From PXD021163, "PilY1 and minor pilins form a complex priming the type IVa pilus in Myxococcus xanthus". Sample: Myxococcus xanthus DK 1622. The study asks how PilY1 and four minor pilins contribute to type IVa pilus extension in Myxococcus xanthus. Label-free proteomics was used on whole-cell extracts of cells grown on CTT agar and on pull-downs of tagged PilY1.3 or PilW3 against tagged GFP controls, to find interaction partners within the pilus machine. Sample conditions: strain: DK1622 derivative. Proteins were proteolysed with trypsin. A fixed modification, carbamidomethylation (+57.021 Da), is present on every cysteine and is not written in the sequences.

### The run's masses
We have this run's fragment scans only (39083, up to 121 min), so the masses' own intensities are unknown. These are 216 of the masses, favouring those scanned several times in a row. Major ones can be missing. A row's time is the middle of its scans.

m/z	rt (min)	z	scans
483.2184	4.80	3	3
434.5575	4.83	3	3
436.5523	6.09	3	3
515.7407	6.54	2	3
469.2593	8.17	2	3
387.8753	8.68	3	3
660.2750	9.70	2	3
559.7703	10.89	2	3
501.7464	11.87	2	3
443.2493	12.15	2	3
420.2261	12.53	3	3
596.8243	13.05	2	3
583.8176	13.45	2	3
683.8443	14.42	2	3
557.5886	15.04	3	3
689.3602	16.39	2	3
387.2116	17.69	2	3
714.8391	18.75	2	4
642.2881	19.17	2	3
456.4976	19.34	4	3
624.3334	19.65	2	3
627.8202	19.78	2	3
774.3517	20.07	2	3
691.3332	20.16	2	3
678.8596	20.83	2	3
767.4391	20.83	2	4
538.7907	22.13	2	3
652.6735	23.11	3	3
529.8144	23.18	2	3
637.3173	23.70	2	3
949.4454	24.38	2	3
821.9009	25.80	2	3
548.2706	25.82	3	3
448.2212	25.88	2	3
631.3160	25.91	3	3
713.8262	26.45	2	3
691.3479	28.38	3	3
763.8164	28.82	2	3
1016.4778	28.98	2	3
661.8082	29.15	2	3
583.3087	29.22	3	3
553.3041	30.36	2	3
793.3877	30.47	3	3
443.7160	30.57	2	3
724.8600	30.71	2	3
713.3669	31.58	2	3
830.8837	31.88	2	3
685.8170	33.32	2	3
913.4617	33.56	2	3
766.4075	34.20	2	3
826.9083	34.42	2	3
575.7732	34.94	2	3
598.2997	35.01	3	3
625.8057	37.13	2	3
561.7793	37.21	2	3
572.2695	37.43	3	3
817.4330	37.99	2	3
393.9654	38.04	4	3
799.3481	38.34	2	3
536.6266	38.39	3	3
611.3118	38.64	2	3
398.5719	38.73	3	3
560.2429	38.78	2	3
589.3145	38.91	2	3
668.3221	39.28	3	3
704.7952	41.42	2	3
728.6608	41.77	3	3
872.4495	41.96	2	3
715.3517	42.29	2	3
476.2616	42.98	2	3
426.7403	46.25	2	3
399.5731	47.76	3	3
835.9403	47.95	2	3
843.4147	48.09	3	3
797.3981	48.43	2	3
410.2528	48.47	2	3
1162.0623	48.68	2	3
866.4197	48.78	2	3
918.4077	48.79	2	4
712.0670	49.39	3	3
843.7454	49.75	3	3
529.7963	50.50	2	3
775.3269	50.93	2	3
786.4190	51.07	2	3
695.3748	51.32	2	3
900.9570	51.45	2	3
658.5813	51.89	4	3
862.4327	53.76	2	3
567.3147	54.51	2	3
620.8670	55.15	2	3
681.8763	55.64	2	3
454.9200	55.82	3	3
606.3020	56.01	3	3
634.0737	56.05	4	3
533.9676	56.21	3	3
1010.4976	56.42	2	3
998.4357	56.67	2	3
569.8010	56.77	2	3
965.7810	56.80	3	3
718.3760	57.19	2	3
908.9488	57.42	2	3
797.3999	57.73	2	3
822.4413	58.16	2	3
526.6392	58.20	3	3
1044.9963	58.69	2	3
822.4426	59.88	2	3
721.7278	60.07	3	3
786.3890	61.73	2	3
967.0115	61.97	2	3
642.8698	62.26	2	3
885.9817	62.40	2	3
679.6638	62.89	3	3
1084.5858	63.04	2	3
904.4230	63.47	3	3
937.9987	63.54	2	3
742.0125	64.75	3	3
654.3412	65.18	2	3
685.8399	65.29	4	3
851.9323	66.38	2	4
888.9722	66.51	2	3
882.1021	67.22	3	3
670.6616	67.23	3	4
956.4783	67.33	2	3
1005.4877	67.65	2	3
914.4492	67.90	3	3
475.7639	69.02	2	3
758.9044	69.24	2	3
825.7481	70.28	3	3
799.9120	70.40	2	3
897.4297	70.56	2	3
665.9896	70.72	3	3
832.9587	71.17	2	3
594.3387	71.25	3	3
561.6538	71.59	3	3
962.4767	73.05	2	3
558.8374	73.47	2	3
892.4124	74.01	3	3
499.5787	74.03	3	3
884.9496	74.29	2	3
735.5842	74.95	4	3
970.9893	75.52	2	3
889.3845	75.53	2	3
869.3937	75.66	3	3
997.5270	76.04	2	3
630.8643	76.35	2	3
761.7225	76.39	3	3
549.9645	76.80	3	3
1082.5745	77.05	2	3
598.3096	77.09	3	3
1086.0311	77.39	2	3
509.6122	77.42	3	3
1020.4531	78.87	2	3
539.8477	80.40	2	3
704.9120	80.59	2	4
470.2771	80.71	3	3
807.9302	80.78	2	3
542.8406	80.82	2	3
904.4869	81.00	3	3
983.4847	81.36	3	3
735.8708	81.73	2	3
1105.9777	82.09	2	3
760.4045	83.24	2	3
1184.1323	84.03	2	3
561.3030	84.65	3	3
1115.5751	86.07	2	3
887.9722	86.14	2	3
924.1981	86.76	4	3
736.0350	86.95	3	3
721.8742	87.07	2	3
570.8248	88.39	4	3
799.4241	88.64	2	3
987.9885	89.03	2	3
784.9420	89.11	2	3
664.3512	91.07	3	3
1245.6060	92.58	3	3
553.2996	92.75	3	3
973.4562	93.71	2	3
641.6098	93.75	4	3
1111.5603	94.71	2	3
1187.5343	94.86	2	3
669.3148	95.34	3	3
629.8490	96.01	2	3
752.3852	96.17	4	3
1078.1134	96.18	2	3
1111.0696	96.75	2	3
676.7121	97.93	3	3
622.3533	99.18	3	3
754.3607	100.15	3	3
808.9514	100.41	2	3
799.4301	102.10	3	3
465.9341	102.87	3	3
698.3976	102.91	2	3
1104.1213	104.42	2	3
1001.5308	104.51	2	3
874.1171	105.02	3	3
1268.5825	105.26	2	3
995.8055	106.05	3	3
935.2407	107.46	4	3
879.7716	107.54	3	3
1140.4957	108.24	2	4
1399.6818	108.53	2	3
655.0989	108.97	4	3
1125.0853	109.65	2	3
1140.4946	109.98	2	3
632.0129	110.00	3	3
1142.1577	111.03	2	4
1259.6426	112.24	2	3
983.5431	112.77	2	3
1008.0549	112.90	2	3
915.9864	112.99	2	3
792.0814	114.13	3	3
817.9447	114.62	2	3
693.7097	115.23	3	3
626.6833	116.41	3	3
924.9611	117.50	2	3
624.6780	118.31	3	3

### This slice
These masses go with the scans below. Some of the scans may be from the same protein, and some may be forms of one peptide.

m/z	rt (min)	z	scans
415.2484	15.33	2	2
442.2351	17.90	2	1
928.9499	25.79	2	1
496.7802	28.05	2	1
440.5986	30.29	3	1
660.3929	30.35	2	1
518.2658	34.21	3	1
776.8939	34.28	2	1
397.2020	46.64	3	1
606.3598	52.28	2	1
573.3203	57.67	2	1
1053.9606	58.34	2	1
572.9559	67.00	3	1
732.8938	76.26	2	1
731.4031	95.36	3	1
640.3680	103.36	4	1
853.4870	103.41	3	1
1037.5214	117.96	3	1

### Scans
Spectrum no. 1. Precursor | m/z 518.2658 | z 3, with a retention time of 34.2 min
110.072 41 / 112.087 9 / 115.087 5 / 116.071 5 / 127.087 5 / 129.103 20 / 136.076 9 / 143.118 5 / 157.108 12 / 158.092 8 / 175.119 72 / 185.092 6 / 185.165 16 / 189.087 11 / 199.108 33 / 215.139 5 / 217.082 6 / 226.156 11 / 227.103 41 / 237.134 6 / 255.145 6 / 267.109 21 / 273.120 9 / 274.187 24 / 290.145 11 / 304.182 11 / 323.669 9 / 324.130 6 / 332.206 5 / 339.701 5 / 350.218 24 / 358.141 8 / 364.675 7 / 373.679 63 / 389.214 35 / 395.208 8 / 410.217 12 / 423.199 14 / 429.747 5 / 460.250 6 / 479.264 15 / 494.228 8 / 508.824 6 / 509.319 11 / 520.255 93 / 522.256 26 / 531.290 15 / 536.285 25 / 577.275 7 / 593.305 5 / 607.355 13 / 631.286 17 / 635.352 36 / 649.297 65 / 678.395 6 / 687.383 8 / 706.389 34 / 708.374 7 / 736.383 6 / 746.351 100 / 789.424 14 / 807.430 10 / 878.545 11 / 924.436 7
Best hit: LVHEGVATPEMVDR (prob. 0.99)
Fragment matches:
110.072 41 "immonium H" / 112.087 9 "immonium R-NH3" / 115.087 5 "?" / 116.071 5 "?" / 127.087 5 "?" / 129.103 20 "?" / 136.076 9 "?" / 143.118 5 "?" / 157.108 12 "y1-H2O" / 158.092 8 "y1-NH3" / 175.119 72 "y1" / 185.092 6 "?" / 185.165 16 "a2" / 189.087 11 "?" / 199.108 33 "internal TP" / 215.139 5 "?" / 217.082 6 "?" / 226.156 11 "?" / 227.103 41 "internal PE" / 237.134 6 "internal VH" / 255.145 6 "?" / 267.109 21 "internal HE" / 273.120 9 "y2-NH3" / 274.187 24 "?" / 290.145 11 "y2" / 304.182 11 "?" / 323.669 9 "?" / 324.130 6 "internal HEG" / 332.206 5 "b3-H2O" / 339.701 5 "?" / 350.218 24 "b3" / 358.141 8 "internal PEM" / 364.675 7 "y6-H2O++" / 373.679 63 "y6++" / 389.214 35 "y3" / 395.208 8 "?" / 410.217 12 "?" / 423.199 14 "internal VHEG" / 429.747 5 "?" / 460.250 6 "?" / 479.264 15 "b4" / 494.228 8 "?" / 508.824 6 "?" / 509.319 11 "?" / 520.255 93 "y4" / 522.256 26 "?" / 531.290 15 "?" / 536.285 25 "b5" / 577.275 7 "?" / 593.305 5 "?" / 607.355 13 "a6" / 631.286 17 "y5-H2O" / 635.352 36 "b6" / 649.297 65 "y5" / 678.395 6 "a7" / 687.383 8 "?" / 706.389 34 "b7" / 708.374 7 "?" / 736.383 6 "?" / 746.351 100 "y6" / 789.424 14 "b8-H2O" / 807.430 10 "b8" / 878.545 11 "?" / 924.436 7 "?"
Further peaks fit a co-eluting peptide: GLQAHGTAMGVAADVR/3 at m/z 518.60, with y2 274.187, y4 460.250, y5 531.290, y7 687.383, b10 924.436

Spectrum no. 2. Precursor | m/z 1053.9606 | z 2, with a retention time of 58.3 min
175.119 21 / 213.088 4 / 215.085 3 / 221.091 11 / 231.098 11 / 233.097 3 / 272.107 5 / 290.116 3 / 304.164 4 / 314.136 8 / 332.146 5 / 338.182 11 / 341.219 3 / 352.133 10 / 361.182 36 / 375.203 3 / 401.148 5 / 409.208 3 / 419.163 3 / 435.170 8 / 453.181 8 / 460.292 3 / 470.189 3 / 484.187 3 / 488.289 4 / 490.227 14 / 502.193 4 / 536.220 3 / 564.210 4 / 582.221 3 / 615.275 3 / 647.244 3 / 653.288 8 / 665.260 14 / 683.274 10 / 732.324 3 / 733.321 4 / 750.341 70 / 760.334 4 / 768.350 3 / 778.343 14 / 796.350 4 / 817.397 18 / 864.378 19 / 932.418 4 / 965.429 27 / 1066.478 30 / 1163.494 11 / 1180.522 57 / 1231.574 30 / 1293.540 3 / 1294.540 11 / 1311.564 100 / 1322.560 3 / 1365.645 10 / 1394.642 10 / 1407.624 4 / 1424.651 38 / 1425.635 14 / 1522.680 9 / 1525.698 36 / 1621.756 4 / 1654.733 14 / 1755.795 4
Best hit: YGMTETIMNTTNPYEGER (prob. 0.99)
Fragment matches:
175.119 21 "y1" / 213.088 4 "internal TE-H2O" / 215.085 3 "internal MT-H2O" / 221.091 11 "b2" / 231.098 11 "internal TE" / 233.097 3 "internal MT" / 272.107 5 "internal GMT-H2O" / 290.116 3 "internal GMT" / 304.164 4 "y2" / 314.136 8 "internal TET-H2O" / 332.146 5 "internal TET" / 338.182 11 "?" / 341.219 3 "?" / 352.133 10 "b3" / 361.182 36 "y3" / 375.203 3 "?" / 401.148 5 "?" / 409.208 3 "?" / 419.163 3 "?" / 435.170 8 "b4-H2O" / 453.181 8 "b4" / 460.292 3 "?" / 470.189 3 "?" / 484.187 3 "?" / 488.289 4 "?" / 490.227 14 "y4" / 502.193 4 "?" / 536.220 3 "?" / 564.210 4 "b5-H2O" / 582.221 3 "b5" / 615.275 3 "?" / 647.244 3 "?" / 653.288 8 "y5" / 665.260 14 "b6-H2O" / 683.274 10 "b6" / 732.324 3 "y6-H2O" / 733.321 4 "y6-NH3" / 750.341 70 "y6" / 760.334 4 "?" / 768.350 3 "?" / 778.343 14 "b7-H2O" / 796.350 4 "b7" / 817.397 18 "?" / 864.378 19 "y7" / 932.418 4 "?" / 965.429 27 "y8" / 1066.478 30 "y9" / 1163.494 11 "y10-NH3" / 1180.522 57 "y10" / 1231.574 30 "?" / 1293.540 3 "y11-H2O" / 1294.540 11 "y11-NH3" / 1311.564 100 "y11" / 1322.560 3 "?" / 1365.645 10 "?" / 1394.642 10 "?" / 1407.624 4 "y12-NH3" / 1424.651 38 "y12" / 1425.635 14 "?" / 1522.680 9 "?" / 1525.698 36 "y13" / 1621.756 4 "?" / 1654.733 14 "y14" / 1755.795 4 "y15"

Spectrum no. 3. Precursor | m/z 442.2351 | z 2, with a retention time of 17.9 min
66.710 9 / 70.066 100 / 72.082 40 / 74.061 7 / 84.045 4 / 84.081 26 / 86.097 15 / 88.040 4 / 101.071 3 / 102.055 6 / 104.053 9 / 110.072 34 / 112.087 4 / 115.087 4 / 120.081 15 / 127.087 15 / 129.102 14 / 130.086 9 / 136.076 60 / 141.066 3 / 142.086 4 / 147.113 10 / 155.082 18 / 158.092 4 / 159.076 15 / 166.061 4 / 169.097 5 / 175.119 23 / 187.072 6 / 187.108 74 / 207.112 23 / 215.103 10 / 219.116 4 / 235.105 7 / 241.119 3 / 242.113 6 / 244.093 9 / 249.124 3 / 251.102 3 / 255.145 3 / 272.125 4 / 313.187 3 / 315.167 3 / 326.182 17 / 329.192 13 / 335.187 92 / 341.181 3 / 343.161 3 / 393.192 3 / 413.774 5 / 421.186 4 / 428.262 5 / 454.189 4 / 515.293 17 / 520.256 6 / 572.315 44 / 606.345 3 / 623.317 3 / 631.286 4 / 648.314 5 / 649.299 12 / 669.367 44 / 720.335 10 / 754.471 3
Best hit: DVPGSVGPR (prob. 0.99)
Fragment matches:
66.710 9 "?" / 70.066 100 "immonium P" / 72.082 40 "immonium V" / 74.061 7 "?" / 84.045 4 "?" / 84.081 26 "?" / 86.097 15 "?" / 88.040 4 "a1" / 101.071 3 "?" / 102.055 6 "?" / 104.053 9 "?" / 110.072 34 "?" / 112.087 4 "immonium R-NH3" / 115.087 4 "?" / 120.081 15 "?" / 127.087 15 "internal PG-CO" / 129.102 14 "?" / 130.086 9 "?" / 136.076 60 "?" / 141.066 3 "?" / 142.086 4 "?" / 147.113 10 "?" / 155.082 18 "internal PG" / 158.092 4 "y1-NH3" / 159.076 15 "?" / 166.061 4 "?" / 169.097 5 "?" / 175.119 23 "y1" / 187.072 6 "?" / 187.108 74 "a2" / 207.112 23 "?" / 215.103 10 "b2" / 219.116 4 "?" / 235.105 7 "?" / 241.119 3 "?" / 242.113 6 "internal PGS" / 244.093 9 "?" / 249.124 3 "?" / 251.102 3 "?" / 255.145 3 "y2-NH3" / 272.125 4 "?" / 313.187 3 "?" / 315.167 3 "?" / 326.182 17 "y7-H2O++" / 329.192 13 "y3" / 335.187 92 "y7++" / 341.181 3 "internal VPGS" / 343.161 3 "?" / 393.192 3 "?" / 413.774 5 "?" / 421.186 4 "?" / 428.262 5 "y4" / 454.189 4 "?" / 515.293 17 "y5" / 520.256 6 "?" / 572.315 44 "y6" / 606.345 3 "?" / 623.317 3 "?" / 631.286 4 "?" / 648.314 5 "?" / 649.299 12 "?" / 669.367 44 "y7" / 720.335 10 "?" / 754.471 3 "?"

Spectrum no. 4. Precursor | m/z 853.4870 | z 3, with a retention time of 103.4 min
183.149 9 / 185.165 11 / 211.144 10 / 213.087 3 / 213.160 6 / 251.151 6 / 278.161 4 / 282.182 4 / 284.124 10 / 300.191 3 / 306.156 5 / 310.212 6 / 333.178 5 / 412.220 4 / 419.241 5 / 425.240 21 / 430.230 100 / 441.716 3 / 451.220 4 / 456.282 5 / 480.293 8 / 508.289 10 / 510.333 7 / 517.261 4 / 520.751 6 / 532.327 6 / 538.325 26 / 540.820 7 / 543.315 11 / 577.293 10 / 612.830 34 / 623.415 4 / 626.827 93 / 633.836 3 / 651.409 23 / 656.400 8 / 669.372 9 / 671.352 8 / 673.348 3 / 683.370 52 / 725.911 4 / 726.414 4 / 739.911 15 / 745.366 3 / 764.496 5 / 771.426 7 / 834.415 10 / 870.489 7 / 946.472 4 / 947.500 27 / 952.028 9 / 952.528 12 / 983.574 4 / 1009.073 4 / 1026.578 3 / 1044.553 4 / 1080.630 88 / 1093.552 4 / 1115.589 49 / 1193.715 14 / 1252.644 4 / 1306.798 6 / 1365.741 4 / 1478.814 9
Best hit: VLSAHYYLPAHLIPLVDIIPGEK (prob. 0.99)
Fragment matches:
183.149 9 "internal LP-CO" / 185.165 11 "a2" / 211.144 10 "internal LP" / 213.087 3 "?" / 213.160 6 "b2" / 251.151 6 "internal HL" / 278.161 4 "?" / 282.182 4 "b3-H2O" / 284.124 10 "internal PGE" / 300.191 3 "b3" / 306.156 5 "internal PAH" / 310.212 6 "internal PLV" / 333.178 5 "y3" / 412.220 4 "y4-H2O" / 419.241 5 "internal LPAH" / 425.240 21 "internal PLVD" / 430.230 100 "y4" / 441.716 3 "?" / 451.220 4 "?" / 456.282 5 "?" / 480.293 8 "a5" / 508.289 10 "b5" / 510.333 7 "?" / 517.261 4 "?" / 520.751 6 "?" / 532.327 6 "internal PAHLI" / 538.325 26 "internal PLVDI" / 540.820 7 "y10++" / 543.315 11 "y5" / 577.293 10 "?" / 612.830 34 "?" / 623.415 4 "?" / 626.827 93 "b11++" / 633.836 3 "?" / 651.409 23 "internal PLVDII" / 656.400 8 "y6" / 669.372 9 "?" / 671.352 8 "b6" / 673.348 3 "?" / 683.370 52 "b12++" / 725.911 4 "?" / 726.414 4 "?" / 739.911 15 "b13++" / 745.366 3 "?" / 764.496 5 "?" / 771.426 7 "y7" / 834.415 10 "b7" / 870.489 7 "y8" / 946.472 4 "?" / 947.500 27 "b8" / 952.028 9 "b17++" / 952.528 12 "b17++ isotope" / 983.574 4 "y9" / 1009.073 4 "?" / 1026.578 3 "?" / 1044.553 4 "b9" / 1080.630 88 "y10" / 1093.552 4 "?" / 1115.589 49 "b10" / 1193.715 14 "y11" / 1252.644 4 "b11" / 1306.798 6 "y12" / 1365.741 4 "b12" / 1478.814 9 "b13"

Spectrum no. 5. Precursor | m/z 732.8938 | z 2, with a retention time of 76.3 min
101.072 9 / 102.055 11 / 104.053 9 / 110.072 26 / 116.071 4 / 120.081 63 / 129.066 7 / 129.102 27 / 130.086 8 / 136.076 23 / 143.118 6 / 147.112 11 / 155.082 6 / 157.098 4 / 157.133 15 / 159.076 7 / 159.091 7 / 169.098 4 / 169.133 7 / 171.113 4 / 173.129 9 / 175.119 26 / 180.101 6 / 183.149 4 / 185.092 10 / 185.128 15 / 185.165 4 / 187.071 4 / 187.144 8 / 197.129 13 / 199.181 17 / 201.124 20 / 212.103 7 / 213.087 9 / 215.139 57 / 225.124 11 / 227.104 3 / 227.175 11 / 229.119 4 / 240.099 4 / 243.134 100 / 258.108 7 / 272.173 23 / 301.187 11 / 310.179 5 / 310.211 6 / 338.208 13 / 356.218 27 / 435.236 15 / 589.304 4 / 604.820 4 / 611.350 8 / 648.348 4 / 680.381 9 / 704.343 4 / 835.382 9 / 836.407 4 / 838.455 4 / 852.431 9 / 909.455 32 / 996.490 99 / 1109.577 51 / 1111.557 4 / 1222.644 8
Best hit: ELIISGGFNVYPR (prob. 0.99)
Fragment matches:
101.072 9 "?" / 102.055 11 "a1" / 104.053 9 "?" / 110.072 26 "?" / 116.071 4 "?" / 120.081 63 "immonium F" / 129.066 7 "?" / 129.102 27 "?" / 130.086 8 "?" / 136.076 23 "immonium Y" / 143.118 6 "?" / 147.112 11 "?" / 155.082 6 "?" / 157.098 4 "?" / 157.133 15 "?" / 159.076 7 "?" / 159.091 7 "?" / 169.098 4 "?" / 169.133 7 "?" / 171.113 4 "?" / 173.129 9 "internal IS-CO" / 175.119 26 "y1" / 180.101 6 "?" / 183.149 4 "?" / 185.092 10 "?" / 185.128 15 "?" / 185.165 4 "?" / 187.071 4 "?" / 187.144 8 "?" / 197.129 13 "?" / 199.181 17 "internal LI-CO" / 201.124 20 "internal IS" / 212.103 7 "?" / 213.087 9 "?" / 215.139 57 "a2" / 225.124 11 "b2-H2O" / 227.104 3 "?" / 227.175 11 "internal LI" / 229.119 4 "?" / 240.099 4 "?" / 243.134 100 "b2" / 258.108 7 "?" / 272.173 23 "y2" / 301.187 11 "?" / 310.179 5 "?" / 310.211 6 "?" / 338.208 13 "b3-H2O" / 356.218 27 "b3" / 435.236 15 "y3" / 589.304 4 "?" / 604.820 4 "?" / 611.350 8 "?" / 648.348 4 "y5" / 680.381 9 "?" / 704.343 4 "?" / 835.382 9 "?" / 836.407 4 "?" / 838.455 4 "?" / 852.431 9 "y7" / 909.455 32 "y8" / 996.490 99 "y9" / 1109.577 51 "y10" / 1111.557 4 "?" / 1222.644 8 "y11"

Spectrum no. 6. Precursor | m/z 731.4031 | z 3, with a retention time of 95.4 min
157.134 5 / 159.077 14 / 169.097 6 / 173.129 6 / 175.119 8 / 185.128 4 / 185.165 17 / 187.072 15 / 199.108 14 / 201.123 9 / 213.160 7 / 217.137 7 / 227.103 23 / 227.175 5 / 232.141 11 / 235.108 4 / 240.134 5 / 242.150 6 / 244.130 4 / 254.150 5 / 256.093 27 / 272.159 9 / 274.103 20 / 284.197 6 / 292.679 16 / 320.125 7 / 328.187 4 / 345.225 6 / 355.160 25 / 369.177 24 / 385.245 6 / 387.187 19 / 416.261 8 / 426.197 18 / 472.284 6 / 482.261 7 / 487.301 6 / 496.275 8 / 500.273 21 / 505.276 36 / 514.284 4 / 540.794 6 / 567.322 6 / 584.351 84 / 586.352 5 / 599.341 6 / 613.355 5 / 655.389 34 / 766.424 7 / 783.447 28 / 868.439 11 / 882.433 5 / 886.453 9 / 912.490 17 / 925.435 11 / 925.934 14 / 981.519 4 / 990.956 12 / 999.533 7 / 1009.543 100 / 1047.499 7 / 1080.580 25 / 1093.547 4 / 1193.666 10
Best hit: DASLLVETGLLAPEQAPAAIGR (prob. 0.99)
Fragment matches:
157.134 5 "internal LA-CO" / 159.077 14 "a2" / 169.097 6 "internal AP" / 173.129 6 "internal SL-CO" / 175.119 8 "y1" / 185.128 4 "internal LA" / 185.165 17 "internal LV-CO" / 187.072 15 "b2" / 199.108 14 "internal PE-CO" / 201.123 9 "internal SL" / 213.160 7 "internal LV" / 217.137 7 "?" / 227.103 23 "internal PE" / 227.175 5 "internal LL" / 232.141 11 "y2" / 235.108 4 "?" / 240.134 5 "internal APA" / 242.150 6 "internal AIG" / 244.130 4 "?" / 254.150 5 "internal ASL-H2O" / 256.093 27 "b3-H2O" / 272.159 9 "internal ASL" / 274.103 20 "b3" / 284.197 6 "internal GLL" / 292.679 16 "y6++" / 320.125 7 "?" / 328.187 4 "?" / 345.225 6 "y3" / 355.160 25 "internal PEQ" / 369.177 24 "b4-H2O" / 385.245 6 "internal ASLL" / 387.187 19 "b4" / 416.261 8 "y4" / 426.197 18 "internal APEQ" / 472.284 6 "?" / 482.261 7 "b5-H2O" / 487.301 6 "y5" / 496.275 8 "y10-H2O++" / 500.273 21 "b5" / 505.276 36 "y10++" / 514.284 4 "?" / 540.794 6 "y11++" / 567.322 6 "y6-NH3" / 584.351 84 "y6" / 586.352 5 "?" / 599.341 6 "b6" / 613.355 5 "?" / 655.389 34 "y7" / 766.424 7 "y8-NH3" / 783.447 28 "y8" / 868.439 11 "b9-H2O" / 882.433 5 "?" / 886.453 9 "b9" / 912.490 17 "y9" / 925.435 11 "?" / 925.934 14 "?" / 981.519 4 "b10-H2O" / 990.956 12 "?" / 999.533 7 "b10" / 1009.543 100 "y10" / 1047.499 7 "?" / 1080.580 25 "y11" / 1093.547 4 "?" / 1193.666 10 "y12"

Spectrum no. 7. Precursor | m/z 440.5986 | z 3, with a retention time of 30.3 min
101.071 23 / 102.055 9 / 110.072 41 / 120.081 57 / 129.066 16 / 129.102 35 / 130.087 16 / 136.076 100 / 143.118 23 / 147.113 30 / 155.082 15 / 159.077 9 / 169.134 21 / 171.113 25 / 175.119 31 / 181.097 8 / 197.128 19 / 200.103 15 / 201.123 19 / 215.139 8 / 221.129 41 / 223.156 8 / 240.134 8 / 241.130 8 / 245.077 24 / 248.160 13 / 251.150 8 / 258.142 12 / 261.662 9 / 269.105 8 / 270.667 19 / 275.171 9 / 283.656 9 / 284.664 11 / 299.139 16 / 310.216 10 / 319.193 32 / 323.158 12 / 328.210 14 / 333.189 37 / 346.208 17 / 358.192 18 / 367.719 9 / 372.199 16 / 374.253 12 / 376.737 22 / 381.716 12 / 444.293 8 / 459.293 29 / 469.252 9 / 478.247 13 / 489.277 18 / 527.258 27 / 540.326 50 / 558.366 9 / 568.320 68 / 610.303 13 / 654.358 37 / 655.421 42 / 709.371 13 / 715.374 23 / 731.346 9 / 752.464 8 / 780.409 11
Best hit: GTGRPVPPVLAQK (prob. 0.99)
Fragment matches:
101.071 23 "immonium Q" / 102.055 9 "?" / 110.072 41 "?" / 120.081 57 "?" / 129.066 16 "?" / 129.102 35 "y1-H2O" / 130.087 16 "y1-NH3" / 136.076 100 "?" / 143.118 23 "?" / 147.113 30 "y1" / 155.082 15 "?" / 159.077 9 "b2" / 169.134 21 "?" / 171.113 25 "?" / 175.119 31 "?" / 181.097 8 "?" / 197.128 19 "?" / 200.103 15 "?" / 201.123 19 "?" / 215.139 8 "?" / 221.129 41 "?" / 223.156 8 "?" / 240.134 8 "?" / 241.130 8 "?" / 245.077 24 "?" / 248.160 13 "?" / 251.150 8 "?" / 258.142 12 "y2-NH3" / 261.662 9 "?" / 269.105 8 "?" / 270.667 19 "?" / 275.171 9 "y2" / 283.656 9 "?" / 284.664 11 "b6++" / 299.139 16 "?" / 310.216 10 "?" / 319.193 32 "?" / 323.158 12 "?" / 328.210 14 "y6++" / 333.189 37 "b7++" / 346.208 17 "y3" / 358.192 18 "?" / 367.719 9 "?" / 372.199 16 "b4" / 374.253 12 "?" / 376.737 22 "y7++" / 381.716 12 "b8++" / 444.293 8 "?" / 459.293 29 "y4" / 469.252 9 "b5" / 478.247 13 "?" / 489.277 18 "?" / 527.258 27 "?" / 540.326 50 "a6" / 558.366 9 "y5" / 568.320 68 "b6" / 610.303 13 "?" / 654.358 37 "?" / 655.421 42 "?" / 709.371 13 "?" / 715.374 23 "?" / 731.346 9 "?" / 752.464 8 "y7" / 780.409 11 "?"

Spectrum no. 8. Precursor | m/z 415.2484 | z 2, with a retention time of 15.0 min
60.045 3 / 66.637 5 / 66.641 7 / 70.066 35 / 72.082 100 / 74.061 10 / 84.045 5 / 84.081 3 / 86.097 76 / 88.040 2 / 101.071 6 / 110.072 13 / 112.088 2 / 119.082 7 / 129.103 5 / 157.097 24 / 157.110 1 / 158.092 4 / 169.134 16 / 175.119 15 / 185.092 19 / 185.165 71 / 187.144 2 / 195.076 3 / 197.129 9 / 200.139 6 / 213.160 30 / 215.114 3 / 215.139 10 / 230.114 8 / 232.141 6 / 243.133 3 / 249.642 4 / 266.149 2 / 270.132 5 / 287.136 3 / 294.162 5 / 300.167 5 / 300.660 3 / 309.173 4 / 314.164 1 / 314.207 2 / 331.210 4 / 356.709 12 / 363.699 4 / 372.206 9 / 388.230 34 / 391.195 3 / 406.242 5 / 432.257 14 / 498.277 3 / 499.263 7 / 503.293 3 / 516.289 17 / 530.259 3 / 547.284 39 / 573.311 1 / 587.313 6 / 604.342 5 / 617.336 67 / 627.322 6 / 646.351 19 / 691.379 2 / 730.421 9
Best hit: VLTQGVGR (prob. 0.99)
Fragment matches:
60.045 3 "?" / 66.637 5 "?" / 66.641 7 "?" / 70.066 35 "?" / 72.082 100 "immonium V" / 74.061 10 "immonium T" / 84.045 5 "immonium Q-NH3" / 84.081 3 "?" / 86.097 76 "immonium L/I" / 88.040 2 "?" / 101.071 6 "immonium Q" / 110.072 13 "?" / 112.088 2 "immonium R-NH3" / 119.082 7 "?" / 129.103 5 "internal GV-CO" / 157.097 24 "internal GV" / 157.110 1 "y1-H2O" / 158.092 4 "y1-NH3" / 169.134 16 "?" / 175.119 15 "y1" / 185.092 19 "?" / 185.165 71 "a2" / 187.144 2 "internal LT-CO" / 195.076 3 "?" / 197.129 9 "internal LT-H2O" / 200.139 6 "?" / 213.160 30 "b2" / 215.114 3 "y2-NH3" / 215.139 10 "internal LT" / 230.114 8 "internal TQ" / 232.141 6 "y2" / 243.133 3 "?" / 249.642 4 "?" / 266.149 2 "?" / 270.132 5 "?" / 287.136 3 "internal TQG" / 294.162 5 "?" / 300.167 5 "y6-H2O++" / 300.660 3 "y6-NH3++" / 309.173 4 "y6++" / 314.164 1 "?" / 314.207 2 "b3" / 331.210 4 "y3" / 356.709 12 "y7-H2O++" / 363.699 4 "?" / 372.206 9 "?" / 388.230 34 "y4" / 391.195 3 "?" / 406.242 5 "prec-H2O++" / 432.257 14 "?" / 498.277 3 "?" / 499.263 7 "y5-NH3" / 503.293 3 "?" / 516.289 17 "y5" / 530.259 3 "?" / 547.284 39 "?" / 573.311 1 "?" / 587.313 6 "?" / 604.342 5 "?" / 617.336 67 "y6" / 627.322 6 "?" / 646.351 19 "?" / 691.379 2 "?" / 730.421 9 "y7"

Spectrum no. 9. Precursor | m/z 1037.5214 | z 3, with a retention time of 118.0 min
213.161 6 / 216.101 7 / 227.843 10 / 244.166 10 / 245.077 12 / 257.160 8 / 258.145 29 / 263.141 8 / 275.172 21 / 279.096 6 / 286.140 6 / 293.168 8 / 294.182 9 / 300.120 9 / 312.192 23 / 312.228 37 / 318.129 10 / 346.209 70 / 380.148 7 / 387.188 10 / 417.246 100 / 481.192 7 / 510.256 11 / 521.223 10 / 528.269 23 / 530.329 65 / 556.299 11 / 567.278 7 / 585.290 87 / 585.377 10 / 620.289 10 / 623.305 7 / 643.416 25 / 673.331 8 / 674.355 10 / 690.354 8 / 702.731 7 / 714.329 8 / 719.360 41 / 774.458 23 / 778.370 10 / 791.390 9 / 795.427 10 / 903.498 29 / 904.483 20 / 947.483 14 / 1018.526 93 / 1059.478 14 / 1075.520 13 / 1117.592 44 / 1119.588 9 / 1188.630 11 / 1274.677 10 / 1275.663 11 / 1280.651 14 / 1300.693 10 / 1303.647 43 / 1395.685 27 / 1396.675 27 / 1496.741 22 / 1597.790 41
Best hit: VVLYDEPTTGLDPITTDYVDEMILAAQK (prob. 0.99)
Fragment matches:
213.161 6 "internal VL" / 216.101 7 "?" / 227.843 10 "?" / 244.166 10 "?" / 245.077 12 "internal DE" / 257.160 8 "y5-NH3++" / 258.145 29 "y2-NH3" / 263.141 8 "internal YV" / 275.172 21 "y2" / 279.096 6 "internal YD" / 286.140 6 "internal GLD" / 293.168 8 "?" / 294.182 9 "internal PIT-H2O" / 300.120 9 "internal TTD-H2O" / 312.192 23 "internal PIT" / 312.228 37 "b3" / 318.129 10 "internal TTD" / 346.209 70 "y3" / 380.148 7 "internal TDY" / 387.188 10 "internal TGLD" / 417.246 100 "y4" / 481.192 7 "internal TTDY" / 510.256 11 "?" / 521.223 10 "internal LYDE" / 528.269 23 "internal PITTD" / 530.329 65 "y5" / 556.299 11 "?" / 567.278 7 "?" / 585.290 87 "internal PTTGLD" / 585.377 10 "?" / 620.289 10 "?" / 623.305 7 "?" / 643.416 25 "y6" / 673.331 8 "?" / 674.355 10 "?" / 690.354 8 "?" / 702.731 7 "?" / 714.329 8 "?" / 719.360 41 "b6" / 774.458 23 "y7" / 778.370 10 "?" / 791.390 9 "?" / 795.427 10 "?" / 903.498 29 "y8" / 904.483 20 "?" / 947.483 14 "?" / 1018.526 93 "b9" / 1059.478 14 "?" / 1075.520 13 "b10" / 1117.592 44 "y10" / 1119.588 9 "?" / 1188.630 11 "b11" / 1274.677 10 "?" / 1275.663 11 "?" / 1280.651 14 "y11" / 1300.693 10 "?" / 1303.647 43 "b12" / 1395.685 27 "y12" / 1396.675 27 "?" / 1496.741 22 "y13" / 1597.790 41 "y14"

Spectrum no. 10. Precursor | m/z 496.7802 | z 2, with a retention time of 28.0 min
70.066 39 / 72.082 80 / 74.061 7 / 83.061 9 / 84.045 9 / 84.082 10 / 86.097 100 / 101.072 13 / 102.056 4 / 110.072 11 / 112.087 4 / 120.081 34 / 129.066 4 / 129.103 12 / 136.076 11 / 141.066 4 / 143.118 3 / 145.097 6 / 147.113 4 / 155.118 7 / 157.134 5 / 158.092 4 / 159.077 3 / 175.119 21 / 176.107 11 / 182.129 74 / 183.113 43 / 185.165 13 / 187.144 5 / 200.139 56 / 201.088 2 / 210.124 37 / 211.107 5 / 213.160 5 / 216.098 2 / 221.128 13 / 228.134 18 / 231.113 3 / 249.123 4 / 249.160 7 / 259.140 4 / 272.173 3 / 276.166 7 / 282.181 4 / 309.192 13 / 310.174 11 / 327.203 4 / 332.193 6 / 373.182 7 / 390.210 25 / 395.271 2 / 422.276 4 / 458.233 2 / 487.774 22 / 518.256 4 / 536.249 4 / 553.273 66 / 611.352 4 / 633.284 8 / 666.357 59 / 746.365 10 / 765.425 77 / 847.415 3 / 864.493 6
Best hit: QVVLYNTR (prob. 0.99)
Fragment matches:
70.066 39 "?" / 72.082 80 "immonium V" / 74.061 7 "immonium T" / 83.061 9 "?" / 84.045 9 "immonium Q-NH3" / 84.082 10 "?" / 86.097 100 "immonium L/I" / 101.072 13 "a1" / 102.056 4 "?" / 110.072 11 "?" / 112.087 4 "immonium R-NH3" / 120.081 34 "?" / 129.066 4 "?" / 129.103 12 "?" / 136.076 11 "immonium Y" / 141.066 4 "?" / 143.118 3 "?" / 145.097 6 "?" / 147.113 4 "?" / 155.118 7 "?" / 157.134 5 "?" / 158.092 4 "y1-NH3" / 159.077 3 "?" / 175.119 21 "y1" / 176.107 11 "?" / 182.129 74 "?" / 183.113 43 "?" / 185.165 13 "internal VL-CO" / 187.144 5 "?" / 200.139 56 "a2" / 201.088 2 "?" / 210.124 37 "b2-H2O" / 211.107 5 "b2-NH3" / 213.160 5 "internal VL" / 216.098 2 "internal NT" / 221.128 13 "?" / 228.134 18 "b2" / 231.113 3 "?" / 249.123 4 "?" / 249.160 7 "?" / 259.140 4 "y2-NH3" / 272.173 3 "?" / 276.166 7 "y2" / 282.181 4 "?" / 309.192 13 "b3-H2O" / 310.174 11 "b3-NH3" / 327.203 4 "b3" / 332.193 6 "?" / 373.182 7 "y3-NH3" / 390.210 25 "y3" / 395.271 2 "?" / 422.276 4 "b4-H2O" / 458.233 2 "?" / 487.774 22 "prec-H2O++" / 518.256 4 "?" / 536.249 4 "y4-NH3" / 553.273 66 "y4" / 611.352 4 "?" / 633.284 8 "?" / 666.357 59 "y5" / 746.365 10 "?" / 765.425 77 "y6" / 847.415 3 "?" / 864.493 6 "y7"

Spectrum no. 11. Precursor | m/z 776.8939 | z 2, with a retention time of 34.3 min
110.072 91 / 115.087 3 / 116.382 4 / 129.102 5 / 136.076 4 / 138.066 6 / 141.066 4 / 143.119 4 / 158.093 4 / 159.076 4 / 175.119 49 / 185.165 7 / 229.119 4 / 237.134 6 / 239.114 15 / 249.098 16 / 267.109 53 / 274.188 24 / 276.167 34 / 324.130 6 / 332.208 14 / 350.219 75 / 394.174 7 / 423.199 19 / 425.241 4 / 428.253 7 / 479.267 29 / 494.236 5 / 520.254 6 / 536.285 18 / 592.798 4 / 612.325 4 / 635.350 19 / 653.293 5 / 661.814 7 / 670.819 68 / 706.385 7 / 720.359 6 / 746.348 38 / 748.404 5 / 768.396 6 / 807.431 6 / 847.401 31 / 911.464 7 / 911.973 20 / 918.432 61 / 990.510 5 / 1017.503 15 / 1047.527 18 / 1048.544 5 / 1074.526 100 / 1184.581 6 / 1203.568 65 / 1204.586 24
Same neutral mass as scan 1, at another charge and at about the same time. Recurring here: scan 1's b4, b5, b6, b7, b8, y1, y4 and y6.
Best hit: LVHEGVATPEMVDR (prob. 0.99)
Fragment matches:
110.072 91 "immonium H" / 115.087 3 "?" / 116.382 4 "?" / 129.102 5 "?" / 136.076 4 "?" / 138.066 6 "?" / 141.066 4 "?" / 143.119 4 "?" / 158.093 4 "y1-NH3" / 159.076 4 "?" / 175.119 49 "y1" / 185.165 7 "a2" / 229.119 4 "?" / 237.134 6 "internal VH" / 239.114 15 "internal HE-CO" / 249.098 16 "internal HE-H2O" / 267.109 53 "internal HE" / 274.188 24 "?" / 276.167 34 "?" / 324.130 6 "internal HEG" / 332.208 14 "b3-H2O" / 350.219 75 "b3" / 394.174 7 "?" / 423.199 19 "internal VHEG" / 425.241 4 "?" / 428.253 7 "?" / 479.267 29 "b4" / 494.236 5 "?" / 520.254 6 "y4" / 536.285 18 "b5" / 592.798 4 "?" / 612.325 4 "?" / 635.350 19 "b6" / 653.293 5 "?" / 661.814 7 "y12-H2O++" / 670.819 68 "y12++" / 706.385 7 "b7" / 720.359 6 "y13++" / 746.348 38 "y6" / 748.404 5 "?" / 768.396 6 "?" / 807.431 6 "b8" / 847.401 31 "y7" / 911.464 7 "?" / 911.973 20 "?" / 918.432 61 "y8" / 990.510 5 "?" / 1017.503 15 "y9" / 1047.527 18 "?" / 1048.544 5 "?" / 1074.526 100 "y10" / 1184.581 6 "?" / 1203.568 65 "y11" / 1204.586 24 "?"

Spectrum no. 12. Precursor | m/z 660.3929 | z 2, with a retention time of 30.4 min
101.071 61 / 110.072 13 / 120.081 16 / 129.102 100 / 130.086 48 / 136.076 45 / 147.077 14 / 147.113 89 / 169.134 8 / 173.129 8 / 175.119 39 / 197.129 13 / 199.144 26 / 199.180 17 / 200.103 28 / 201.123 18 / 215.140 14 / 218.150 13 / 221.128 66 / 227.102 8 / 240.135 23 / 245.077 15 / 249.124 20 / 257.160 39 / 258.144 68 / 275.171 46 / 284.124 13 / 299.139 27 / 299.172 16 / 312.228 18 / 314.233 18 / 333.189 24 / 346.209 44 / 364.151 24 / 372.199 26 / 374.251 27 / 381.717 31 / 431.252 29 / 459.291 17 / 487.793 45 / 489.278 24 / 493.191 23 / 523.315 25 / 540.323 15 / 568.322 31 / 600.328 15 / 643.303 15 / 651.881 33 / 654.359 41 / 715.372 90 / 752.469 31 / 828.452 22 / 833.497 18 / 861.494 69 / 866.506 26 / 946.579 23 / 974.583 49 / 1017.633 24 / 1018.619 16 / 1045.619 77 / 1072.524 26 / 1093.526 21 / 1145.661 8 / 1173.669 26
The same neutral mass as scan 7, at another charge and at about the same time. The peaks in common include scan 7's b6, b7++, b8++, y1, y2, y3, y4 and y7.
Best hit: GTGRPVPPVLAQK (prob. 0.99)
Fragment matches:
101.071 61 "immonium Q" / 110.072 13 "?" / 120.081 16 "?" / 129.102 100 "y1-H2O" / 130.086 48 "y1-NH3" / 136.076 45 "?" / 147.077 14 "?" / 147.113 89 "y1" / 169.134 8 "internal PV-CO" / 173.129 8 "?" / 175.119 39 "?" / 197.129 13 "internal PV" / 199.144 26 "?" / 199.180 17 "?" / 200.103 28 "internal AQ" / 201.123 18 "?" / 215.140 14 "?" / 218.150 13 "?" / 221.128 66 "?" / 227.102 8 "?" / 240.135 23 "?" / 245.077 15 "?" / 249.124 20 "?" / 257.160 39 "y2-H2O" / 258.144 68 "y2-NH3" / 275.171 46 "y2" / 284.124 13 "?" / 299.139 27 "?" / 299.172 16 "?" / 312.228 18 "?" / 314.233 18 "?" / 333.189 24 "b7++" / 346.209 44 "y3" / 364.151 24 "?" / 372.199 26 "b4" / 374.251 27 "?" / 381.717 31 "b8++" / 431.252 29 "b9++" / 459.291 17 "y4" / 487.793 45 "b10++" / 489.278 24 "?" / 493.191 23 "?" / 523.315 25 "b11++" / 540.323 15 "a6" / 568.322 31 "b6" / 600.328 15 "?" / 643.303 15 "?" / 651.881 33 "prec-NH3++" / 654.359 41 "?" / 715.372 90 "?" / 752.469 31 "y7" / 828.452 22 "?" / 833.497 18 "a9" / 861.494 69 "b9" / 866.506 26 "?" / 946.579 23 "a10" / 974.583 49 "b10" / 1017.633 24 "?" / 1018.619 16 "?" / 1045.619 77 "b11" / 1072.524 26 "?" / 1093.526 21 "?" / 1145.661 8 "?" / 1173.669 26 "b12"

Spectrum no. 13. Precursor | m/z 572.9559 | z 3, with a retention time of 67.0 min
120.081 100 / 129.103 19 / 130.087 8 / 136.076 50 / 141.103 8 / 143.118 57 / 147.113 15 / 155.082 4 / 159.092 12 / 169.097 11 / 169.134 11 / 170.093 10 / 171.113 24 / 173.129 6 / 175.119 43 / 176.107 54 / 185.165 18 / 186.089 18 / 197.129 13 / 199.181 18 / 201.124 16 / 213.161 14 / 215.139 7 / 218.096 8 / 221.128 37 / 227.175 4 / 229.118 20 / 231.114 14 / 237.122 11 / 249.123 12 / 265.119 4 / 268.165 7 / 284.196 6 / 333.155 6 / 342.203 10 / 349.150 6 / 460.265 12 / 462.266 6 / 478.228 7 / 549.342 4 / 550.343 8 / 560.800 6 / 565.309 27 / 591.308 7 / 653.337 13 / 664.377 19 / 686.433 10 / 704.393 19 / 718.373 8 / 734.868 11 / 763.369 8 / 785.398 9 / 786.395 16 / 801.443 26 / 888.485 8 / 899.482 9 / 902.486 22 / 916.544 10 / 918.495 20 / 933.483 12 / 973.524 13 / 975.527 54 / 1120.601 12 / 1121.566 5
Best hit: FTYGQFATHVTAFAR (prob. 0.99)
Fragment matches:
120.081 100 "immonium F" / 129.103 19 "?" / 130.087 8 "?" / 136.076 50 "immonium Y" / 141.103 8 "?" / 143.118 57 "?" / 147.113 15 "?" / 155.082 4 "?" / 159.092 12 "?" / 169.097 11 "?" / 169.134 11 "?" / 170.093 10 "?" / 171.113 24 "?" / 173.129 6 "?" / 175.119 43 "y1" / 176.107 54 "?" / 185.165 18 "?" / 186.089 18 "?" / 197.129 13 "?" / 199.181 18 "?" / 201.124 16 "?" / 213.161 14 "?" / 215.139 7 "?" / 218.096 8 "?" / 221.128 37 "a2" / 227.175 4 "?" / 229.118 20 "?" / 231.114 14 "b2-H2O" / 237.122 11 "?" / 249.123 12 "b2" / 265.119 4 "?" / 268.165 7 "?" / 284.196 6 "?" / 333.155 6 "internal GQF" / 342.203 10 "?" / 349.150 6 "internal YGQ" / 460.265 12 "?" / 462.266 6 "?" / 478.228 7 "?" / 549.342 4 "?" / 550.343 8 "?" / 560.800 6 "y10++" / 565.309 27 "y5" / 591.308 7 "?" / 653.337 13 "y12++" / 664.377 19 "y6" / 686.433 10 "?" / 704.393 19 "?" / 718.373 8 "?" / 734.868 11 "y13++" / 763.369 8 "b14-NH3++" / 785.398 9 "y14++" / 786.395 16 "?" / 801.443 26 "y7" / 888.485 8 "?" / 899.482 9 "?" / 902.486 22 "y8" / 916.544 10 "?" / 918.495 20 "?" / 933.483 12 "?" / 973.524 13 "y9" / 975.527 54 "?" / 1120.601 12 "y10" / 1121.566 5 "?"

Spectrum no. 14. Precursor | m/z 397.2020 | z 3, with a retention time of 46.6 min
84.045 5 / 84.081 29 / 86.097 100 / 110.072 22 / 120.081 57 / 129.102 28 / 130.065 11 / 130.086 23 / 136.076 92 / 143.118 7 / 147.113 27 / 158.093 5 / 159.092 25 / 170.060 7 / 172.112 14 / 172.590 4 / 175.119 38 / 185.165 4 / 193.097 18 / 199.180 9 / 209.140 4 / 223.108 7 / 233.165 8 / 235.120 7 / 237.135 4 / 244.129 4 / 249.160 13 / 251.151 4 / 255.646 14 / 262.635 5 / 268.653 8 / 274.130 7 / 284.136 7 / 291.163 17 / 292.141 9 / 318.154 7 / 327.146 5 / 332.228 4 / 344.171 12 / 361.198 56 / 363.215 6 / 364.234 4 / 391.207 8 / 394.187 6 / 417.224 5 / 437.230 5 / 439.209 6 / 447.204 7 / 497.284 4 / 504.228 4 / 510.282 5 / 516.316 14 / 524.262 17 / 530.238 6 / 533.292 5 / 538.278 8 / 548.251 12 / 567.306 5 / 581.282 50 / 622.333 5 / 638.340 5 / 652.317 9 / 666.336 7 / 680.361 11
Best hit: GPHVFAGYWR (prob. 0.99)
Fragment matches:
84.045 5 "?" / 84.081 29 "?" / 86.097 100 "?" / 110.072 22 "immonium H" / 120.081 57 "immonium F" / 129.102 28 "?" / 130.065 11 "?" / 130.086 23 "?" / 136.076 92 "immonium Y" / 143.118 7 "?" / 147.113 27 "?" / 158.093 5 "y1-NH3" / 159.092 25 "immonium W" / 170.060 7 "?" / 172.112 14 "?" / 172.590 4 "y2-NH3++" / 175.119 38 "y1" / 185.165 4 "?" / 193.097 18 "?" / 199.180 9 "?" / 209.140 4 "internal HV-CO" / 223.108 7 "?" / 233.165 8 "?" / 235.120 7 "internal PH" / 237.135 4 "internal HV" / 244.129 4 "?" / 249.160 13 "?" / 251.151 4 "?" / 255.646 14 "?" / 262.635 5 "y3++" / 268.653 8 "?" / 274.130 7 "b3-H2O" / 284.136 7 "?" / 291.163 17 "?" / 292.141 9 "b3" / 318.154 7 "y5-NH3++" / 327.146 5 "?" / 332.228 4 "?" / 344.171 12 "y2-NH3" / 361.198 56 "y2" / 363.215 6 "a4" / 364.234 4 "?" / 391.207 8 "b4" / 394.187 6 "?" / 417.224 5 "?" / 437.230 5 "?" / 439.209 6 "?" / 447.204 7 "?" / 497.284 4 "?" / 504.228 4 "?" / 510.282 5 "a5" / 516.316 14 "?" / 524.262 17 "y3" / 530.238 6 "?" / 533.292 5 "?" / 538.278 8 "b5" / 548.251 12 "?" / 567.306 5 "?" / 581.282 50 "y4" / 622.333 5 "?" / 638.340 5 "a7" / 652.317 9 "y5" / 666.336 7 "b7" / 680.361 11 "?"

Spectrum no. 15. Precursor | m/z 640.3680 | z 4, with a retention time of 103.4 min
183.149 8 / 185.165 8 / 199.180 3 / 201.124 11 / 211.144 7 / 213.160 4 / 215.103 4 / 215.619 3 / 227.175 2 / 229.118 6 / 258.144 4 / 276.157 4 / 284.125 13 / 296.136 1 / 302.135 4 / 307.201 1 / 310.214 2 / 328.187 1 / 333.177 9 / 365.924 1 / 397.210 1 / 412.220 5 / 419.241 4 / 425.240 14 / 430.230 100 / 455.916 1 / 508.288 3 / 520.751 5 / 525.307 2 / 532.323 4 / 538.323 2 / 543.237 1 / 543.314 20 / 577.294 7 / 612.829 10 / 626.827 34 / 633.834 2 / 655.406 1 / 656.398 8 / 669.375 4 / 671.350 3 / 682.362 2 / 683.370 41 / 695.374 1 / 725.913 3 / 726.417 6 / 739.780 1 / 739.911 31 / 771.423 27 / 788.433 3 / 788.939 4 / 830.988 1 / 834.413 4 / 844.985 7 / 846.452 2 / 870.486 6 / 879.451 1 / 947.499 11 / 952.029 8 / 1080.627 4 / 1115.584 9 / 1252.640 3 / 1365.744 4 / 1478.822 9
Same neutral mass as scan 4, in a different charge state and at about the same time. Recurring here: scan 4's b17++, y3, y4, y5, y6, y7, y8 and y10.
Best hit: VLSAHYYLPAHLIPLVDIIPGEK (prob. 0.99)
Fragment matches:
183.149 8 "internal LP-CO" / 185.165 8 "a2" / 199.180 3 "internal LI-CO" / 201.124 11 "internal LS" / 211.144 7 "internal LP" / 213.160 4 "b2" / 215.103 4 "internal VD" / 215.619 3 "y4++" / 227.175 2 "internal LI" / 229.118 6 "internal DI" / 258.144 4 "y2-H2O" / 276.157 4 "y2" / 284.125 13 "internal PGE" / 296.136 1 "internal SAH" / 302.135 4 "?" / 307.201 1 "?" / 310.214 2 "internal PLV" / 328.187 1 "internal LVD" / 333.177 9 "y3" / 365.924 1 "?" / 397.210 1 "internal IPGE" / 412.220 5 "y4-H2O" / 419.241 4 "internal LPAH" / 425.240 14 "internal PLVD" / 430.230 100 "y4" / 455.916 1 "b12+++" / 508.288 3 "b5" / 520.751 5 "?" / 525.307 2 "y5-H2O" / 532.323 4 "internal PAHLI" / 538.323 2 "internal PLVDI" / 543.237 1 "?" / 543.314 20 "y5" / 577.294 7 "?" / 612.829 10 "?" / 626.827 34 "b11++" / 633.834 2 "?" / 655.406 1 "?" / 656.398 8 "y6" / 669.375 4 "?" / 671.350 3 "b6" / 682.362 2 "?" / 683.370 41 "b12++" / 695.374 1 "?" / 725.913 3 "?" / 726.417 6 "?" / 739.780 1 "?" / 739.911 31 "b13++" / 771.423 27 "y7" / 788.433 3 "b14++" / 788.939 4 "b14++ isotope" / 830.988 1 "?" / 834.413 4 "b7" / 844.985 7 "b15++" / 846.452 2 "?" / 870.486 6 "y8" / 879.451 1 "?" / 947.499 11 "b8" / 952.029 8 "b17++" / 1080.627 4 "y10" / 1115.584 9 "b10" / 1252.640 3 "b11" / 1365.744 4 "b12" / 1478.822 9 "b13"

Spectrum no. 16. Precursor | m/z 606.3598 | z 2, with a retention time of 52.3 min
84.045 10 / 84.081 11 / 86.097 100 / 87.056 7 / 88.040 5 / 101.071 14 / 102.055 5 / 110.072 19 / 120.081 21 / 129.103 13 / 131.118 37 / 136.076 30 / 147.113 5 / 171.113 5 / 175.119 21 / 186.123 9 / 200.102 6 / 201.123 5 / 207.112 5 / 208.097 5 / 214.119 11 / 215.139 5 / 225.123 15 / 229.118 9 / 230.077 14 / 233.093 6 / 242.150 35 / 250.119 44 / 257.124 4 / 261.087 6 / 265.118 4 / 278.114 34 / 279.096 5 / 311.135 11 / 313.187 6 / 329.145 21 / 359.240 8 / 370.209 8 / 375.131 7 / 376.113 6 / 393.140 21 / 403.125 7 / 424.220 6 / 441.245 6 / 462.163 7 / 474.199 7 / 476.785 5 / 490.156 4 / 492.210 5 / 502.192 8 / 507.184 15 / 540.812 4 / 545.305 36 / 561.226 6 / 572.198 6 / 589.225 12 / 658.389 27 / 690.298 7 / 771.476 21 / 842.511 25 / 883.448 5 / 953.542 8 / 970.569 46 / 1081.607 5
Best hit: LQQALIGEAIR (prob. 0.99)
Fragment matches:
84.045 10 "immonium E-H2O" / 84.081 11 "?" / 86.097 100 "immonium L/I" / 87.056 7 "?" / 88.040 5 "?" / 101.071 14 "immonium Q" / 102.055 5 "immonium E" / 110.072 19 "?" / 120.081 21 "?" / 129.103 13 "?" / 131.118 37 "?" / 136.076 30 "?" / 147.113 5 "?" / 171.113 5 "internal IG" / 175.119 21 "y1" / 186.123 9 "?" / 200.102 6 "internal QA" / 201.123 5 "?" / 207.112 5 "?" / 208.097 5 "?" / 214.119 11 "?" / 215.139 5 "?" / 225.123 15 "b2-NH3" / 229.118 9 "?" / 230.077 14 "?" / 233.093 6 "?" / 242.150 35 "b2" / 250.119 44 "?" / 257.124 4 "internal QQ" / 261.087 6 "?" / 265.118 4 "?" / 278.114 34 "?" / 279.096 5 "?" / 311.135 11 "?" / 313.187 6 "internal QAL" / 329.145 21 "?" / 359.240 8 "y3" / 370.209 8 "b3" / 375.131 7 "?" / 376.113 6 "?" / 393.140 21 "?" / 403.125 7 "?" / 424.220 6 "b4-NH3" / 441.245 6 "b4" / 462.163 7 "?" / 474.199 7 "?" / 476.785 5 "y9-H2O++" / 490.156 4 "?" / 492.210 5 "?" / 502.192 8 "?" / 507.184 15 "?" / 540.812 4 "y10-H2O++" / 545.305 36 "y5" / 561.226 6 "?" / 572.198 6 "?" / 589.225 12 "?" / 658.389 27 "y6" / 690.298 7 "?" / 771.476 21 "y7" / 842.511 25 "y8" / 883.448 5 "?" / 953.542 8 "y9-NH3" / 970.569 46 "y9" / 1081.607 5 "y10-NH3"

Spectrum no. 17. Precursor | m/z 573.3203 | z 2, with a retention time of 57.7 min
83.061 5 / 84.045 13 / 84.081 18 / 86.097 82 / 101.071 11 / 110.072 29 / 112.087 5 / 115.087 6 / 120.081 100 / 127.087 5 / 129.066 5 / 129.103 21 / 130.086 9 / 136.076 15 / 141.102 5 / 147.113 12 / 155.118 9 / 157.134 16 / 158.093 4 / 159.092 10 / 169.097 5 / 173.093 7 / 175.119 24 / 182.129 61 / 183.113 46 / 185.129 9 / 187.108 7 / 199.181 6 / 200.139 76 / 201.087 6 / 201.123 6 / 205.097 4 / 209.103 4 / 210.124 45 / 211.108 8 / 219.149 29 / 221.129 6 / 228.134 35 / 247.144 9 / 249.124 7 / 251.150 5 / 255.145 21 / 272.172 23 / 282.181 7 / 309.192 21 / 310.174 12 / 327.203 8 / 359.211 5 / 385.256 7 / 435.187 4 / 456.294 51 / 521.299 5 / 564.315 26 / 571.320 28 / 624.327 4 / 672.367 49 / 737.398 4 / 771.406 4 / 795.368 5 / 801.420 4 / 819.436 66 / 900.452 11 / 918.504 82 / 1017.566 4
Best hit: QVVFTDALPR (prob. 0.99)
Fragment matches:
83.061 5 "?" / 84.045 13 "immonium Q-NH3" / 84.081 18 "?" / 86.097 82 "immonium L/I" / 101.071 11 "a1" / 110.072 29 "?" / 112.087 5 "immonium R-NH3" / 115.087 6 "?" / 120.081 100 "immonium F" / 127.087 5 "?" / 129.066 5 "?" / 129.103 21 "?" / 130.086 9 "?" / 136.076 15 "?" / 141.102 5 "?" / 147.113 12 "?" / 155.118 9 "?" / 157.134 16 "internal AL-CO" / 158.093 4 "y1-NH3" / 159.092 10 "?" / 169.097 5 "?" / 173.093 7 "?" / 175.119 24 "y1" / 182.129 61 "?" / 183.113 46 "?" / 185.129 9 "internal AL" / 187.108 7 "?" / 199.181 6 "?" / 200.139 76 "a2" / 201.087 6 "?" / 201.123 6 "?" / 205.097 4 "?" / 209.103 4 "?" / 210.124 45 "b2-H2O" / 211.108 8 "b2-NH3" / 219.149 29 "internal VF-CO" / 221.129 6 "internal FT-CO" / 228.134 35 "b2" / 247.144 9 "internal VF" / 249.124 7 "internal FT" / 251.150 5 "?" / 255.145 21 "y2-NH3" / 272.172 23 "y2" / 282.181 7 "internal ALP" / 309.192 21 "b3-H2O" / 310.174 12 "b3-NH3" / 327.203 8 "b3" / 359.211 5 "?" / 385.256 7 "y3" / 435.187 4 "internal FTDA" / 456.294 51 "y4" / 521.299 5 "?" / 564.315 26 "prec-H2O++" / 571.320 28 "y5" / 624.327 4 "?" / 672.367 49 "y6" / 737.398 4 "?" / 771.406 4 "?" / 795.368 5 "?" / 801.420 4 "y7-H2O" / 819.436 66 "y7" / 900.452 11 "?" / 918.504 82 "y8" / 1017.566 4 "y9"

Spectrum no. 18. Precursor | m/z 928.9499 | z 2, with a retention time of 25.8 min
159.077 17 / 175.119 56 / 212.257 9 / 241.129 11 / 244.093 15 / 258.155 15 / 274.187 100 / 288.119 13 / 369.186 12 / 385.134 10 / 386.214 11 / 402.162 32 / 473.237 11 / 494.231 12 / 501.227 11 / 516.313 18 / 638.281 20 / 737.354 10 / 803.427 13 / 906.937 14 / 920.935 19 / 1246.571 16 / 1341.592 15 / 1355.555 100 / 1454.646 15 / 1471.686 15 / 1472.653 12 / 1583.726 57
Best hit: TRQPQPCGETGEIEVR (prob. 0.99)
Fragment matches:
159.077 17 "internal TG" / 175.119 56 "y1" / 212.257 9 "?" / 241.129 11 "b2-NH3" / 244.093 15 "?" / 258.155 15 "b2" / 274.187 100 "y2" / 288.119 13 "internal GET" / 369.186 12 "b3-NH3" / 385.134 10 "?" / 386.214 11 "b3" / 402.162 32 "?" / 473.237 11 "?" / 494.231 12 "?" / 501.227 11 "?" / 516.313 18 "y4" / 638.281 20 "?" / 737.354 10 "?" / 803.427 13 "y7" / 906.937 14 "?" / 920.935 19 "?" / 1246.571 16 "y11" / 1341.592 15 "b12" / 1355.555 100 "?" / 1454.646 15 "?" / 1471.686 15 "y13" / 1472.653 12 "?" / 1583.726 57 "b14"

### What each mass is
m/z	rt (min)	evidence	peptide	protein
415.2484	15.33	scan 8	VLTQGVGR	3-hydroxyacyl-CoA dehydrogenase (Q1DAC1)
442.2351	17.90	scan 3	DVPGSVGPR	3-hydroxyacyl-CoA dehydrogenase (Q1DAC1)
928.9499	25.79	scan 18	TRQPQPCGETGEIEVR	Long-chain fatty acid--CoA ligase (Q1CWG2)
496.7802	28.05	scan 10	QVVLYNTR	3-hydroxyacyl-CoA dehydrogenase (Q1DAC1)
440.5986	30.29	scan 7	GTGRPVPPVLAQK	3-hydroxyacyl-CoA dehydrogenase (Q1DAC1)
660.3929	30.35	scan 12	GTGRPVPPVLAQK	3-hydroxyacyl-CoA dehydrogenase (Q1DAC1)
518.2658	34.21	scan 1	LVHEGVATPEMVDR	3-hydroxyacyl-CoA dehydrogenase (Q1DAC1)
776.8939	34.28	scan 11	LVHEGVATPEMVDR	3-hydroxyacyl-CoA dehydrogenase (Q1DAC1)
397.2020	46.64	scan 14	GPHVFAGYWR	Long-chain fatty acid--CoA ligase (Q1CWG2)
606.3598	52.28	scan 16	LQQALIGEAIR	3-hydroxyacyl-CoA dehydrogenase (Q1DAC1)
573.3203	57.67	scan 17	QVVFTDALPR	Long-chain fatty acid--CoA ligase (Q1CWG2)
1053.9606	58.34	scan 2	YGMTETIMNTTNPYEGER	Long-chain fatty acid--CoA ligase (Q1CWG2)
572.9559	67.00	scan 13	FTYGQFATHVTAFAR	Long-chain fatty acid--CoA ligase (Q1CWG2)
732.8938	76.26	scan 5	ELIISGGFNVYPR	Long-chain fatty acid--CoA ligase (Q1CWG2)
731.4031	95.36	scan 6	DASLLVETGLLAPEQAPAAIGR	3-hydroxyacyl-CoA dehydrogenase (Q1DAC1)
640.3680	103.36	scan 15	VLSAHYYLPAHLIPLVDIIPGEK	3-hydroxyacyl-CoA dehydrogenase (Q1DAC1)
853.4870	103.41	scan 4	VLSAHYYLPAHLIPLVDIIPGEK	3-hydroxyacyl-CoA dehydrogenase (Q1DAC1)
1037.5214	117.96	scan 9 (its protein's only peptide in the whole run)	VVLYDEPTTGLDPITTDYVDEMILAAQK	ABC transporter, ATP-binding protein (Q1D619) (rests on one peptide)

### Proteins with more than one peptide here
- Scans 1, 3, 4, 6, 7, 8, 10, 11, 12, 15 and 16: 8 peptides of 3-hydroxyacyl-CoA dehydrogenase (MXAN_2179, Q1DAC1). These scans cover residues 31-38, 52-73, 140-162, 188-229 and 254-266 of its 321 residues.
- Scans 2, 5, 13, 14, 17 and 18: 6 peptides of Long-chain fatty acid--CoA ligase (MXAN_7148, Q1CWG2). These scans cover residues 29-43, 314-331, 352-377, 414-426 and 489-498 of its 519 residues.